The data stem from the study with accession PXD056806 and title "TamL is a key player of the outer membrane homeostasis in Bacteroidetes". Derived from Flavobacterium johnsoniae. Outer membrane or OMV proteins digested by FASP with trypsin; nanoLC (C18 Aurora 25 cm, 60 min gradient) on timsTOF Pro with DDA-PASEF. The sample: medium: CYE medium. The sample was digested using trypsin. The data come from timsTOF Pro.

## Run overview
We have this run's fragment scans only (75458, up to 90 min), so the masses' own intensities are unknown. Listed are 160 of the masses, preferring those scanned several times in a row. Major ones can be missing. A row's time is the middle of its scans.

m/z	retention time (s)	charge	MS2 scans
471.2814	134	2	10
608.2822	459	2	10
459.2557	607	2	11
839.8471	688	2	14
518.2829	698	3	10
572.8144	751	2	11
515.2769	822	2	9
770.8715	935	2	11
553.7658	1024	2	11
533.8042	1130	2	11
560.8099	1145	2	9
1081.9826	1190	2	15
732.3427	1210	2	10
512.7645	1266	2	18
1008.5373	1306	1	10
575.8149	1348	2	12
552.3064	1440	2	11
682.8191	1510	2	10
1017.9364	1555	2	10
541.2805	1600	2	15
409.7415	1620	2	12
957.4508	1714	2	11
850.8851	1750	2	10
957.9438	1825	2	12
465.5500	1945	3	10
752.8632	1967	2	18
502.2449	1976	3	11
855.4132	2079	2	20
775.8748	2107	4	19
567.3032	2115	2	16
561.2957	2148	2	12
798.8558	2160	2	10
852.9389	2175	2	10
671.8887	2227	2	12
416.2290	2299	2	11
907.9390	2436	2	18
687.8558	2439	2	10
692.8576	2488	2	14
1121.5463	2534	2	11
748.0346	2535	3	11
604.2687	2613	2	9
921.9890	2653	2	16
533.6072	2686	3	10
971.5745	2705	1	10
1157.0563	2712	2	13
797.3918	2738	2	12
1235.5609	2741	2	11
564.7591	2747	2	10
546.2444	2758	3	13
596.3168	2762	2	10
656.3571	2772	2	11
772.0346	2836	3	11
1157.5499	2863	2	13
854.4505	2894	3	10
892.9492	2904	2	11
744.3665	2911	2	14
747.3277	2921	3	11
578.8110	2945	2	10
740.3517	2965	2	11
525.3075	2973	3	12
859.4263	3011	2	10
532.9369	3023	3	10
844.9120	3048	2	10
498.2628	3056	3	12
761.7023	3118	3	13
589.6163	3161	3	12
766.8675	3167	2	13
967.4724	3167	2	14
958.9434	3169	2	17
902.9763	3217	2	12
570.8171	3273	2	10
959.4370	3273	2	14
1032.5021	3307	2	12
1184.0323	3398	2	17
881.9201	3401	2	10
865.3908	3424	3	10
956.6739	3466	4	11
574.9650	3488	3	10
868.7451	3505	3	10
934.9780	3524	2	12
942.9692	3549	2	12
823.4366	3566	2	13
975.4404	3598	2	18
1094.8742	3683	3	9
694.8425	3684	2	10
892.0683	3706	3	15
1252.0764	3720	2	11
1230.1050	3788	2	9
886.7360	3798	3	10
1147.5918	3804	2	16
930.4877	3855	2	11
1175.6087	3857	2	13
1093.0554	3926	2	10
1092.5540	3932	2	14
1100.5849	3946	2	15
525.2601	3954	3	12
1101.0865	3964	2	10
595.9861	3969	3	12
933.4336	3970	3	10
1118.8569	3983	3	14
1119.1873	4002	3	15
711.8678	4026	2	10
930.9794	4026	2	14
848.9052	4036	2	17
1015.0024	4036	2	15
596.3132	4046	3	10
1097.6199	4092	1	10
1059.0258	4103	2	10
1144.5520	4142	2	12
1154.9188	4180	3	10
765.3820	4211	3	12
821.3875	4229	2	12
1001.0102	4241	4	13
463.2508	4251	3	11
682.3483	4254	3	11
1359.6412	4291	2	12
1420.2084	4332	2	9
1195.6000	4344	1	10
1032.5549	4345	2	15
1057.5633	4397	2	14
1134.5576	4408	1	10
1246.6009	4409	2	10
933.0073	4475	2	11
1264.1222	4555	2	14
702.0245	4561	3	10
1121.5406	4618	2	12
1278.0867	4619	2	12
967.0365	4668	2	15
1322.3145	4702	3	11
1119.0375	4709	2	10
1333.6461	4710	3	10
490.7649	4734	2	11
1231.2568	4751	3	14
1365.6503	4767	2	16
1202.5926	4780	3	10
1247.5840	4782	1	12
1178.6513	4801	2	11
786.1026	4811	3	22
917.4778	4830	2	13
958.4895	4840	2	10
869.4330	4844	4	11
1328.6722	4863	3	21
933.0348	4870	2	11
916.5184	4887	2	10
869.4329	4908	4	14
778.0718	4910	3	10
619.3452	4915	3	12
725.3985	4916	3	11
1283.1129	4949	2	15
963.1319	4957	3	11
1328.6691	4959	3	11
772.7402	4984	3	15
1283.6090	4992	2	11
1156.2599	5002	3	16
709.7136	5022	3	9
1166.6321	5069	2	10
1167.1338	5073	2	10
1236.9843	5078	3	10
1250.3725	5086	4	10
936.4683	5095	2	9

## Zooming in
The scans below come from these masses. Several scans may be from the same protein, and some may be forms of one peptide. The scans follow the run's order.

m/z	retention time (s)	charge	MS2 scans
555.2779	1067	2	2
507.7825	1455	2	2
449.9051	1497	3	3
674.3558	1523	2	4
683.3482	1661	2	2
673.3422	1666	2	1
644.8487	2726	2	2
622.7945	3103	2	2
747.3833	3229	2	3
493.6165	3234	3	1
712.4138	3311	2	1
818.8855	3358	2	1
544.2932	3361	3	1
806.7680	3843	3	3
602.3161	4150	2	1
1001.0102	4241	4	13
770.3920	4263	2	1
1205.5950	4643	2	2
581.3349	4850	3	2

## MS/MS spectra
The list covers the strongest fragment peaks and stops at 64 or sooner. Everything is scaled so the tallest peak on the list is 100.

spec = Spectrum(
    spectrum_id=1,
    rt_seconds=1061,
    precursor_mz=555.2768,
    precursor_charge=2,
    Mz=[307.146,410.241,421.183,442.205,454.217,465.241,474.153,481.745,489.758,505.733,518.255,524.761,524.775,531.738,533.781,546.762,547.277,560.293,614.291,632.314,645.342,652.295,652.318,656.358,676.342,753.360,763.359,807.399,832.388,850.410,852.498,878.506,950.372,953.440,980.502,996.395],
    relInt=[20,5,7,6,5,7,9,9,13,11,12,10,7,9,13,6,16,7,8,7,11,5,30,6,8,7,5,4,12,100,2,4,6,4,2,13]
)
Labelled peaks: y2 (307.146); y3 (454.217); y5 (652.318); y6 (753.360); y7 (850.410); y8 2+ (489.758); y7-H2O (832.388); precursor-NH3 2+ (546.762)
Peptide call: MKPTPTFC[+57.0215]K (near certain)

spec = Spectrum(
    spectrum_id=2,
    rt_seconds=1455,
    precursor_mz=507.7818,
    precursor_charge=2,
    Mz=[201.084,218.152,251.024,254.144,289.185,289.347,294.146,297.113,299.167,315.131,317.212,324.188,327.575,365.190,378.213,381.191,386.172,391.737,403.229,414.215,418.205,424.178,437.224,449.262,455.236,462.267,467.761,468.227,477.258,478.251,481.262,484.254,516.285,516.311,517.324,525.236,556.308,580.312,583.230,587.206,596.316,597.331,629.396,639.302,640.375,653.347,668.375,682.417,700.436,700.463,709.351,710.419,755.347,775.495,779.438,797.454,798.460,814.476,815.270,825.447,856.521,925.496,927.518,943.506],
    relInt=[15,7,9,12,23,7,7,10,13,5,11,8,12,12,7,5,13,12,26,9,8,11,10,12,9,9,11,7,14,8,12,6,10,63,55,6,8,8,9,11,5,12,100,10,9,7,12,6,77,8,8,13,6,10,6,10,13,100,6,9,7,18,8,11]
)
Labelled peaks: y2 (218.152); y3 (289.185); y4 (403.229); y5 (516.311); y6 (629.396); y7 (700.436); y8 (814.476); y9 (943.506); b2 (201.084); b3 (315.131); b4 (386.172); y8-NH3 (797.454); y9-H2O (925.496); b7-NH3 (709.351)
Peptide call: AENAIINAAK (near certain)

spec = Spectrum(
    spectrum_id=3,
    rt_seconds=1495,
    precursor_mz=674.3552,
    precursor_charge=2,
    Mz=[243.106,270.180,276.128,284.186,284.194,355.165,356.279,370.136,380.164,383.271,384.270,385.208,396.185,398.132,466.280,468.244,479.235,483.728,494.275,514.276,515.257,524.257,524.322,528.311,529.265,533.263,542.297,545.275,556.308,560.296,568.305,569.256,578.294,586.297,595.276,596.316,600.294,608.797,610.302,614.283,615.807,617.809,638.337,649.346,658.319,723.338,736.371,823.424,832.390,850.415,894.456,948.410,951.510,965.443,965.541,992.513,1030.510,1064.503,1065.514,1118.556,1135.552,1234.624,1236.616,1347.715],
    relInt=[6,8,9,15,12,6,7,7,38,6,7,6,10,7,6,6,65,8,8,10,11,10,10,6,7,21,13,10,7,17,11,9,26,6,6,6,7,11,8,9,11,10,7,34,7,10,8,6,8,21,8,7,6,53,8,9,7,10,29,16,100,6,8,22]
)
Labelled peaks: y2 (243.106); y3 (380.164); y4 (479.235); y5 (578.294); y6 (649.346); y7 (736.371); y8 (850.415); y9 (965.443); y10 (1064.503); y11 (1135.552); y12 (1234.624); y12 2+ (617.809); b3 (284.194); b4 (383.271); y5-H2O (560.296); y8-H2O (832.390); y9-NH3 (948.410); y10-NH3 2+ (524.257); y12-H2O 2+ (608.797); b10-NH3 (951.510); VAV internal (270.180); VAVD internal (385.208)
Peptide call: IVAVDNSAVVHHS (near certain)

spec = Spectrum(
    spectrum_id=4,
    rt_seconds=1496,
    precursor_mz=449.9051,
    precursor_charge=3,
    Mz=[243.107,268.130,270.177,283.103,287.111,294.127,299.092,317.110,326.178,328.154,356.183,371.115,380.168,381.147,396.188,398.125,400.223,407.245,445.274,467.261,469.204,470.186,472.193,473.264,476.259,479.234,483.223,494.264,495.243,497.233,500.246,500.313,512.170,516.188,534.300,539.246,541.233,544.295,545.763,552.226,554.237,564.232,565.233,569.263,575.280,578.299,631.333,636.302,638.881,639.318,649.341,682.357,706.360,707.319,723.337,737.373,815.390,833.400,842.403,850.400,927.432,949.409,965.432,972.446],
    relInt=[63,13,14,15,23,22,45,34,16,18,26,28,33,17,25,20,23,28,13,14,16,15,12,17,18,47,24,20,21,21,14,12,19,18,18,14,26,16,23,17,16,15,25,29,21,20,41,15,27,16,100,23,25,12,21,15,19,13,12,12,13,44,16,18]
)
The same neutral mass as scan 3, in a different charge state and at about the same time. The peaks in common include that scan's y2, y3, y4, y5, y6, y8 and y9.
Labelled peaks: y2 (243.107); y3 (380.168); y4 (479.234); y5 (578.299); y6 (649.341); y8 (850.400); y9 (965.432); y9 2+ (483.223); y6-H2O (631.333); y8-NH3 (833.400); b11-H2O 2+ (544.295); VAV internal (270.177); DNS internal (317.110)
Peptide call: IVAVDNSAVVHHS (near certain)

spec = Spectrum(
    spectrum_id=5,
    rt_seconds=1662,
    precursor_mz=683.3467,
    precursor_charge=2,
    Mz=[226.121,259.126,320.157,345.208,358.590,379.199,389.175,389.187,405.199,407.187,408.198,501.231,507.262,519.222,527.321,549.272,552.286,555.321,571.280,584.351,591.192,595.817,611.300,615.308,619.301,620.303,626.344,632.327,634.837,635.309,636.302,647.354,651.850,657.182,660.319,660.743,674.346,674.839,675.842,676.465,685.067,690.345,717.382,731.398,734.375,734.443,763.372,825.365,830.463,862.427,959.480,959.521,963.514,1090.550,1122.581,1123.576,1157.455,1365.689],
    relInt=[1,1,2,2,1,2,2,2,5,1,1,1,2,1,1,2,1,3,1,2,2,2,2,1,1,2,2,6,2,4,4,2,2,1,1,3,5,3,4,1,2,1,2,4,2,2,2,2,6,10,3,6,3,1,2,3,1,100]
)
Labelled peaks: y3 (405.199); y5 (632.327); y6 (731.398); y7 (830.463); y8 (959.521); y9 (1122.581); b3 (407.187); b5 (635.309); b6 (734.375); b7 (862.427); b9 (1090.550); y2-NH3 (259.126); y5-NH3 (615.308); b2-H2O (226.121); b3-H2O (389.187); a3 (379.199); precursor-H2O 2+ (674.346); precursor-NH3 2+ (674.839); precursor (1365.689)
Peptide call: DKYEVVQVEKE (near certain)

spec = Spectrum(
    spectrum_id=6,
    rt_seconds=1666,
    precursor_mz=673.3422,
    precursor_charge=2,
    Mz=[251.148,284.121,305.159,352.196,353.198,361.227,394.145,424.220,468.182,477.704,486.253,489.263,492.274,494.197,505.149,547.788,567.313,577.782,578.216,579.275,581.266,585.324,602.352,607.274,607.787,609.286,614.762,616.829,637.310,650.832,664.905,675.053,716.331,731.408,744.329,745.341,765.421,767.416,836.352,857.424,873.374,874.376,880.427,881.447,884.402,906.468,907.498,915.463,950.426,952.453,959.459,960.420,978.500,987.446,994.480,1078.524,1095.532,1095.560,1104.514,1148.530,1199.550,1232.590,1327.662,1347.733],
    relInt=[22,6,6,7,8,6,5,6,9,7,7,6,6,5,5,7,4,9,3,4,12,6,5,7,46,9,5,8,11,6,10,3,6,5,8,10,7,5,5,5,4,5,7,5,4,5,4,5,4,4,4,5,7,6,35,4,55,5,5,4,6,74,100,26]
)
Labelled peaks: y4 (489.263); y5 (602.352); y6 (765.421); y7 (880.427); y8 (994.480); y9 (1095.532); y10 (1232.590); b2 (251.148); b3 (352.196); b5 (581.266); b6 (744.329); b7 (857.424); b10 (1199.550); y5-NH3 (585.324); y9-NH3 (1078.524); y10-H2O 2+ (607.787); a6 (716.331); HTND internal (468.182)
Peptide call: IHTNDYIENVK (near certain)

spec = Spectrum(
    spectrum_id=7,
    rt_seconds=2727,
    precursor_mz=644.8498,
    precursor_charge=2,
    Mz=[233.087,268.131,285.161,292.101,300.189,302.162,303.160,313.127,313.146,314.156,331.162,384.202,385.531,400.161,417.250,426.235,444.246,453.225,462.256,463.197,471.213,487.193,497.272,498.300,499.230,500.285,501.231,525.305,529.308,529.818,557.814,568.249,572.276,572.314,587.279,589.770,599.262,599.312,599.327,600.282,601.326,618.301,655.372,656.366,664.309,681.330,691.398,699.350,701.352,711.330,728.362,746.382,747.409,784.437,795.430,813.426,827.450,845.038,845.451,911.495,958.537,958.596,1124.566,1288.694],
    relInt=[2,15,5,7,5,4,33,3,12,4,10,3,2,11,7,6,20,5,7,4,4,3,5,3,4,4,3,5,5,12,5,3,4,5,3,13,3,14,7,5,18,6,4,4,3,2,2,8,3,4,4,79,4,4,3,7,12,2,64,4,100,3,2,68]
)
Labelled peaks: y4 (462.256); y5 (599.312); y6 (746.382); y7 (845.451); y8 (958.537); y9 2+ (529.308); y11 2+ (601.326); b4 (331.162); b5 (444.246); b8 (827.450); b4-H2O (313.146); b5-H2O (426.235); b6-H2O (525.305); b11-H2O (1124.566); precursor (1288.694); VFH internal (384.202); FHD internal (400.161); FHDS internal (487.193); VFHD internal (499.230)
Peptide call: SGSVIVFHDSIK (near certain)

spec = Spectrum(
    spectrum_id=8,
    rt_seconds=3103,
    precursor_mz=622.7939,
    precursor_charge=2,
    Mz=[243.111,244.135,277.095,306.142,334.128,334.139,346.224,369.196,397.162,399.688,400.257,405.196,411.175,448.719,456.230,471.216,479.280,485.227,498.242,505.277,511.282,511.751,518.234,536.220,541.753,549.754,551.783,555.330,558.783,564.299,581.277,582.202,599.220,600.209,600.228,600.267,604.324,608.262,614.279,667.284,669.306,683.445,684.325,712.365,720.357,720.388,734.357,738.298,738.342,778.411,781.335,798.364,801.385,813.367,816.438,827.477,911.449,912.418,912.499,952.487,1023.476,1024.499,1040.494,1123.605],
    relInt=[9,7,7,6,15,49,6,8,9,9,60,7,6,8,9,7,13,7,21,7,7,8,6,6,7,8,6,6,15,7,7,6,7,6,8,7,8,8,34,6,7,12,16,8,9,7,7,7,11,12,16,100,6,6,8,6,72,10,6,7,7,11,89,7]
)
Labelled peaks: y3 (369.196); y4 (498.242); y5 (684.325); y6 (798.364); y6 2+ (399.688); y7 (911.449); y7 2+ (456.230); y8 (1040.494); b3 (334.139); y5-NH3 (667.284); y6-NH3 (781.335); y8-NH3 (1023.476); y8-H2O 2+ (511.751); a3 (306.142); precursor-NH3 2+ (614.279)
Peptide call: GFELNWEGHR (near certain)

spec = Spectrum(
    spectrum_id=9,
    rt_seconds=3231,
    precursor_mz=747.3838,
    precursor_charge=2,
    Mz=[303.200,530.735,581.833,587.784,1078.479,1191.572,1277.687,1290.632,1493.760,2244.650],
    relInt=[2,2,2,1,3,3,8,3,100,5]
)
Labelled peaks: y3 (303.200); y10 2+ (581.833); y11 (1277.687); b9 (1078.479); b10 (1191.572); b11 (1290.632); b9-H2O 2+ (530.735); precursor (1493.760)
Peptide call: TDDRLEFNSIVGK (very likely)

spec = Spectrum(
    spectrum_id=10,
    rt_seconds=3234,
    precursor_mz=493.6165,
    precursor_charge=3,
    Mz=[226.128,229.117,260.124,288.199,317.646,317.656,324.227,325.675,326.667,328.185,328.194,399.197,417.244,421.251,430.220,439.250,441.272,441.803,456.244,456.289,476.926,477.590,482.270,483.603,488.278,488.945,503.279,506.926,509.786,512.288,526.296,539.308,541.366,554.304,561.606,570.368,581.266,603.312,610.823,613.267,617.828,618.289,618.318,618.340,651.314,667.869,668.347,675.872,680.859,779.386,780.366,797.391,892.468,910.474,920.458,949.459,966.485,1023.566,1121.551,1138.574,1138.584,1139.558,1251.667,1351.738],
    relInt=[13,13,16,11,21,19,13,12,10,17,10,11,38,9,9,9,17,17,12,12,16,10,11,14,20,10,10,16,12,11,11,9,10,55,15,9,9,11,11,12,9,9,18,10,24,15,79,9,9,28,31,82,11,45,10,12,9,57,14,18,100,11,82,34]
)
Labelled peaks: y2 (288.199); y3 (417.244); y4 (554.304); y5 (668.347); y6 (797.391); y6 2+ (399.197); y7 (910.474); y8 (1023.566); y8 2+ (512.288); y9 (1138.584); y10 (1251.667); y11 2+ (675.872); y5-NH3 (651.314); y5-H2O 2+ (325.675); y6-H2O (779.386); y6-NH3 (780.366); y7-H2O (892.468); y8-H2O 2+ (503.279); y9-NH3 (1121.551); y10-NH3 2+ (617.828); b3-NH3 (324.227); b4-NH3 (439.250); LD internal (229.117); VLD internal (328.185); VLDL internal (441.272)
Peptide call: KVLDLLENHEIR (near certain)

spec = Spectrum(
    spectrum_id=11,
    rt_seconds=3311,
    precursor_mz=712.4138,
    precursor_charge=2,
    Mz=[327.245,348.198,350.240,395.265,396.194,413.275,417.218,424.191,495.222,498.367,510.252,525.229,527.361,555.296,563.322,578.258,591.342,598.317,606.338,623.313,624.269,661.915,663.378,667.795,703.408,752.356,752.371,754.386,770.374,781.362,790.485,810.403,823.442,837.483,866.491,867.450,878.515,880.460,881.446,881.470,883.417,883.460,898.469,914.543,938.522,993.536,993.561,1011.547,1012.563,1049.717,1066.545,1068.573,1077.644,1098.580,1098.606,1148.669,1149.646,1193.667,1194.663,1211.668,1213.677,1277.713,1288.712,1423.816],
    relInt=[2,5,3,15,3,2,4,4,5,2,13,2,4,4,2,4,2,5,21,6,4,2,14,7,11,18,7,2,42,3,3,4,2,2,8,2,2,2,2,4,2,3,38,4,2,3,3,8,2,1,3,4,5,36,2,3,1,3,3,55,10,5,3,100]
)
Labelled peaks: y4 (510.252); y6 (770.374); y7 (898.469); y8 (1011.547); y9 (1098.580); y10 (1211.668); y10 2+ (606.338); b4 (413.275); b9 (1077.644); b10 (1148.669); b11 (1277.713); y6-H2O (752.356); y7-H2O (880.460); y7-NH3 (881.446); y8-H2O (993.536); y10-H2O (1193.667); b4-H2O (395.265); precursor-H2O 2+ (703.408); precursor (1423.816); PYYA internal (495.222); PYYAE internal (624.269); y10-H2O 13C (1194.663)
Peptide call: VILSIKPYYAEK (near certain)

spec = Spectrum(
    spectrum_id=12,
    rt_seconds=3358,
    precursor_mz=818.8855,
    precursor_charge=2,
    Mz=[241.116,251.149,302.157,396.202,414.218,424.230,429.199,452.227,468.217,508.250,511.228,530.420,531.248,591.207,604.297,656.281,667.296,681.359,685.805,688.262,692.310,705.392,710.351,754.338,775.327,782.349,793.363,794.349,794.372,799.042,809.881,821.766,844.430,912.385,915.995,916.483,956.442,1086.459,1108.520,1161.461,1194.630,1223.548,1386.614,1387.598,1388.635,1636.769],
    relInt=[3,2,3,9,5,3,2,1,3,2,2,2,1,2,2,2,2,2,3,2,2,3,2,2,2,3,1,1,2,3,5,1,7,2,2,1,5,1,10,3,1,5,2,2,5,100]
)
Labelled peaks: y5 (681.359); y6 (844.430); y8 (1108.520); y9 (1223.548); y10 (1386.614); b2 (251.149); b3 (414.218); b5 (692.310); b6 (793.363); b3-H2O (396.202); b4-H2O (511.228); b6-H2O (775.327); precursor-H2O 2+ (809.881); precursor (1636.769)
Peptide call: HLYDYTYETYIR (near certain)

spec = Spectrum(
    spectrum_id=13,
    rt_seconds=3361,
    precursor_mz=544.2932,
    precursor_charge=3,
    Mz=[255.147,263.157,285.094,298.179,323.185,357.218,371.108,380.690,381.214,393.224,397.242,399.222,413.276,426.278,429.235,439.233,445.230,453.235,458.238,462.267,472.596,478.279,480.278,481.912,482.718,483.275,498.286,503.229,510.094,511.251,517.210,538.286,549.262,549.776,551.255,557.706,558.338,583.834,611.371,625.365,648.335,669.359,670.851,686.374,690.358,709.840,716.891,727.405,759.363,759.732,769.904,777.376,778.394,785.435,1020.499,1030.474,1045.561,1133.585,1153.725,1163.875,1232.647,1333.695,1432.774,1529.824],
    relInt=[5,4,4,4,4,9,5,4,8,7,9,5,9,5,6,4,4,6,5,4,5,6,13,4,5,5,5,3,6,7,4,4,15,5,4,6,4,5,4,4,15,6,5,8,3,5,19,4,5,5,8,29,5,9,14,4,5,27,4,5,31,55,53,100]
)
Labelled peaks: y4 (549.262); y5 (648.335); y6 (777.376); y7 2+ (453.235); y8 (1020.499); y9 (1133.585); y10 (1232.647); y11 (1333.695); y12 (1432.774); y12 2+ (716.891); y13 (1529.824); b3 (298.179); b4 (399.222); b5 (498.286); b6 (611.371); y6-H2O (759.363); b4-H2O (381.214); b5-H2O (480.278); b9-H2O 2+ (483.275); precursor-H2O 3+ (538.286); PVTV internal (397.242); VTVI internal (413.276); TVID internal (429.235)
Peptide call: TPVTVIDKEVTWDK (near certain)

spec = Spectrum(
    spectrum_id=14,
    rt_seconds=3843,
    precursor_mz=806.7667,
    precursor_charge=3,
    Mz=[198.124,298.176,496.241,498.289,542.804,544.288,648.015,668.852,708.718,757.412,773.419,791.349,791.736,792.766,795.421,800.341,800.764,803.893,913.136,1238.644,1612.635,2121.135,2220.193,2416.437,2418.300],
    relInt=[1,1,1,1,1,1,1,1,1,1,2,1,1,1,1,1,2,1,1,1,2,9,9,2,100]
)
Against scan 13, the neutral mass is about 787.42 Da heavier. The peaks in common include that scan's b3 and b5. Moved by the same mass: that scan's y11 to 2121.135 (y18 here), y12 to 2220.193 (y19 here).
Labelled peaks: y11 2+ (668.852); y18 (2121.135); y19 (2220.193); b3 (298.176); b5 (498.289); precursor-H2O 3+ (800.764); precursor (2418.300)
Peptide call: TPVTVIDKEVTWDKTQVIMSK (toss-up)

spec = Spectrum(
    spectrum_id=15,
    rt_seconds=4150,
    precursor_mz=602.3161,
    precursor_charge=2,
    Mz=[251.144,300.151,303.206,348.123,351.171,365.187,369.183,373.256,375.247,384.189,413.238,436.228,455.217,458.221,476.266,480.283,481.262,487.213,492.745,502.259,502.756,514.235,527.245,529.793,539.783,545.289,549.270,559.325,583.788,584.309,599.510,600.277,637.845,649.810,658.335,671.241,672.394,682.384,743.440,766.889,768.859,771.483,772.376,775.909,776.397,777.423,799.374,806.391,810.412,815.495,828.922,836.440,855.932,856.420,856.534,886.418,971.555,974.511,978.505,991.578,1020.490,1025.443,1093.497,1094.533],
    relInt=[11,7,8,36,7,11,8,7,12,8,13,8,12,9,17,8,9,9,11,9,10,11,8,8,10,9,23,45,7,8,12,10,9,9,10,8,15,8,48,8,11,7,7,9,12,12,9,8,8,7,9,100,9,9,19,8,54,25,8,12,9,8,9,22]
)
Labelled peaks: y3 (373.256); y5 (559.325); y7 (743.440); y8 (856.534); y9 (971.555); b3 (348.123); b5-H2O (514.235); DLAL internal (413.238)
Peptide call: TMDLALDAVVR (very likely)

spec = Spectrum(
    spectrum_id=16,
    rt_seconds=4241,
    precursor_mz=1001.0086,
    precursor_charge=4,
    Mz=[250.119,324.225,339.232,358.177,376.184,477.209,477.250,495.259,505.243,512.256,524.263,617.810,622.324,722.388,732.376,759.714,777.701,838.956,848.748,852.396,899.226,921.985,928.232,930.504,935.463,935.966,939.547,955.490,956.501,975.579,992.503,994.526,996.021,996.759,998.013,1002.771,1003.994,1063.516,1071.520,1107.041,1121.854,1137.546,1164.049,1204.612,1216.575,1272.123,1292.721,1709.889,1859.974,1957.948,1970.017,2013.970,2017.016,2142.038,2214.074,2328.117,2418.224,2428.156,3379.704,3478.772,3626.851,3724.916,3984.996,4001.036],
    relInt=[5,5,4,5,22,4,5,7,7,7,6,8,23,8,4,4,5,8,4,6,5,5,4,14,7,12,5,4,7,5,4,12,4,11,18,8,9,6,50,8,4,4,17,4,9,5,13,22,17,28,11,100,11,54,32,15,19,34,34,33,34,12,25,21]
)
Labelled peaks: no ion series assigned
Peptide call: no confident match
Some peaks fit a peptide that may have been co-isolated: EFVFVNNGTKPLIITNAQGSC[+57.0215]GC[+57.0215]TVPTSPKEPIAPGAK, charge 4, m/z 1000.76; its peaks: b3 (376.184); b5 (622.324); y13 (1292.721); y17 (1709.889); y20 (2013.970); y21 (2142.038); y24 (2428.156)

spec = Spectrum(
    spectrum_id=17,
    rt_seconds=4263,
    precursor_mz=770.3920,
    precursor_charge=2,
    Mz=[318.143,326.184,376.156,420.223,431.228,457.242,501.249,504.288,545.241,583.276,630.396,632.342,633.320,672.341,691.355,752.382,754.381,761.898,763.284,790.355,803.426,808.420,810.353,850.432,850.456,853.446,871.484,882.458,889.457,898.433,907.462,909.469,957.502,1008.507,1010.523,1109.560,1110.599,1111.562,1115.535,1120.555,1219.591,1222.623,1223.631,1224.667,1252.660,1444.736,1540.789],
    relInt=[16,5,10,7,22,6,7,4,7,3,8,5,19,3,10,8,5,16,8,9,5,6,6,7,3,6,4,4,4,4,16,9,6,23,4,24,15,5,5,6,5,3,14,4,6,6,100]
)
Labelled peaks: y3 (420.223); y4 (583.276); y7 (850.456); y8 (907.462); y9 (1008.507); y10 (1109.560); y11 (1222.623); b3 (318.143); b4 (431.228); b6 (633.320); b10 (957.502); b11 (1120.555); y8-H2O (889.457); b7-H2O (672.341)
Peptide call: PGYLTTGPGIYWSK (near certain)

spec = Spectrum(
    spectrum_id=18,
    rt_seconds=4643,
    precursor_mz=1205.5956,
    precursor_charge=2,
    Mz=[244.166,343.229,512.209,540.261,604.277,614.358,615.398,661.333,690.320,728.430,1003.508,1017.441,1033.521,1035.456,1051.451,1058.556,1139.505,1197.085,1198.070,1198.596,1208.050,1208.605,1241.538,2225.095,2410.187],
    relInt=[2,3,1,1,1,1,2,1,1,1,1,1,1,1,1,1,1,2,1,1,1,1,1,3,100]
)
Labelled peaks: y2 (244.166); y3 (343.229); y7 (728.430); y10 (1058.556); b10 (1035.456); b10-H2O (1017.441); precursor-NH3 2+ (1197.085); precursor (2410.187)
Peptide call: SVYGPQGTNMFGLSGWNGTIVPK (toss-up)

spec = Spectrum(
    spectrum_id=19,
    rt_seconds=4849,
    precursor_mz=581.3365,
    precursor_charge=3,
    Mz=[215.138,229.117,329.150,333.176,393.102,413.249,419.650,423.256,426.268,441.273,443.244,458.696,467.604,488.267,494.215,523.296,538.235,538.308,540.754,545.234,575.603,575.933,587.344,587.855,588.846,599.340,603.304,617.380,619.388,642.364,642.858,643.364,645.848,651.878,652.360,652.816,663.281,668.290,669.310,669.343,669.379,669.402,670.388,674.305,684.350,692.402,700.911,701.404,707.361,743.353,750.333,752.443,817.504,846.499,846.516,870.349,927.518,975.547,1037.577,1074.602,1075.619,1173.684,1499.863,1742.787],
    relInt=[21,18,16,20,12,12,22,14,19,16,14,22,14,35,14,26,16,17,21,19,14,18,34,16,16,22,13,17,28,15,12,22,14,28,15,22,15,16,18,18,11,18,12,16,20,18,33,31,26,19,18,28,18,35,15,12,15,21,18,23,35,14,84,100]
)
Labelled peaks: y7 (846.499); y8 (975.547); y8 2+ (488.267); y9 (1074.602); y10 (1173.684); y10 2+ (587.344); y12 2+ (700.911); y13 (1499.863); b4 (441.273); y11-H2O 2+ (642.364); y11-NH3 2+ (642.858); y12-NH3 2+ (692.402); b4-H2O (423.256); a2 (215.138)
Peptide call: ELVVQVVEEVEKLTK (near certain)

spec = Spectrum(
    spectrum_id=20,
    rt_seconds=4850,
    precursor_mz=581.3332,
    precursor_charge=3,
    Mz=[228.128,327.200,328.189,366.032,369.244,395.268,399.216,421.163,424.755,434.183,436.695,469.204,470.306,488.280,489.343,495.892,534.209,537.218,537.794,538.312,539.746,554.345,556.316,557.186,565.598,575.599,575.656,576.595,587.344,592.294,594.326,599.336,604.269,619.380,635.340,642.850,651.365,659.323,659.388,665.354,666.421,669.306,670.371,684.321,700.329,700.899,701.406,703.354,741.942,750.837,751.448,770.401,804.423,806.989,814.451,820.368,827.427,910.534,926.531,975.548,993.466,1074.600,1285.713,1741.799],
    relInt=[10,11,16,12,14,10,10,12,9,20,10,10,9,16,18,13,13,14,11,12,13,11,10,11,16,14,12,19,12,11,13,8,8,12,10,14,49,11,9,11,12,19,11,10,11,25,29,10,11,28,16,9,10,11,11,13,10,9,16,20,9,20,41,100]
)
Same precursor as scan 19 and at about the same time. The peaks in common include that scan's y8, y9, y10 2+ and y12 2+.
Labelled peaks: y4 (489.343); y8 (975.548); y8 2+ (488.280); y9 (1074.600); y10 2+ (587.344); y11 2+ (651.365); y12 2+ (700.899); y14 2+ (806.989); y11-NH3 2+ (642.850); y13-NH3 2+ (741.942); precursor-NH3 3+ (575.656); y12 2+ 13C (701.406)
Peptide call: ELVVQVVEEVEKLTK (near certain)

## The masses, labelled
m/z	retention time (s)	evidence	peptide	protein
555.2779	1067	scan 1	MKPTPTFC[+57.0215]K	GreA/GreB family elongation factor (A5FHU8)
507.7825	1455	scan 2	AENAIINAAK	thrS
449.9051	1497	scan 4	IVAVDNSAVVHHS	GreA/GreB family elongation factor (A5FHU8)
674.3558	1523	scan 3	IVAVDNSAVVHHS	GreA/GreB family elongation factor (A5FHU8)
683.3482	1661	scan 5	DKYEVVQVEKE	Uncharacterized protein (A0A1M5PTS3)
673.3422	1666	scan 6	IHTNDYIENVK	Peptidoglycan/xylan/chitin deacetylase, PgdA/CDA1 family (A0A1M6RAQ1)
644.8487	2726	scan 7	SGSVIVFHDSIK	Peptidoglycan/xylan/chitin deacetylase, PgdA/CDA1 family (A0A1M6RAQ1)
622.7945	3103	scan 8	GFELNWEGHR	RagB/SusD domain protein (A5FKM3)
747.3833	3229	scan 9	TDDRLEFNSIVGK	DUF3078 domain-containing protein (A0A1M5HAW1)
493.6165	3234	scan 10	KVLDLLENHEIR	thrS
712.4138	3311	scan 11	VILSIKPYYAEK	ASCH domain-containing protein (A5FDQ4)
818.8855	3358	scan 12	HLYDYTYETYIR	Dihydrofolate reductase (A0A1M6QVM8)
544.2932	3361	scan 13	TPVTVIDKEVTWDK	PAS domain S-box-containing protein (A0A1M7BGP5)
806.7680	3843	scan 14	TPVTVIDKEVTWDKTQVIMSK (uncertain)	PAS domain S-box-containing protein (A0A1M7BGP5), if the peptide is right
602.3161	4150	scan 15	TMDLALDAVVR	ATP-dependent RNA helicase RhlE (A0A1M5P2R2)
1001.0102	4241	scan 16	no label	-
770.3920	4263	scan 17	PGYLTTGPGIYWSK	DUF3078 domain-containing protein (A0A1M5HAW1)
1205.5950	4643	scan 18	SVYGPQGTNMFGLSGWNGTIVPK (uncertain)	RagB/SusD domain protein (A5FKM3), if the peptide is right
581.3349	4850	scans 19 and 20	ELVVQVVEEVEKLTK	ATP-dependent RNA helicase RhlE (A0A1M5P2R2)

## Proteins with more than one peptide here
- Scans 1, 3 and 4: 2 peptides of GreA/GreB family elongation factor (Fjoh_2193, A5FHU8). These scans cover residues 1-9 and 120-132 of its 132 residues.
- Scans 2 and 10: 2 peptides of Threonine--tRNA ligase (thrS, A5FP01). These scans cover residues 442-451 and 562-573 of its 648 residues.
- Scans 6 and 7: 2 peptides of Peptidoglycan/xylan/chitin deacetylase, PgdA/CDA1 family (SAMN05444388_101303, A0A1M6RAQ1). These scans cover residues 96-106 and 174-185 of its 212 residues.
- Scans 9 and 17: 2 peptides of DUF3078 domain-containing protein (SAMN05444388_101769, A0A1M5HAW1). These scans cover residues 113-125 and 168-181 of its 316 residues.
- Scans 15, 19 and 20: 2 peptides of ATP-dependent RNA helicase RhlE (SAMN05444388_105196, A0A1M5P2R2). These scans cover residues 82-96 and 132-142 of its 450 residues.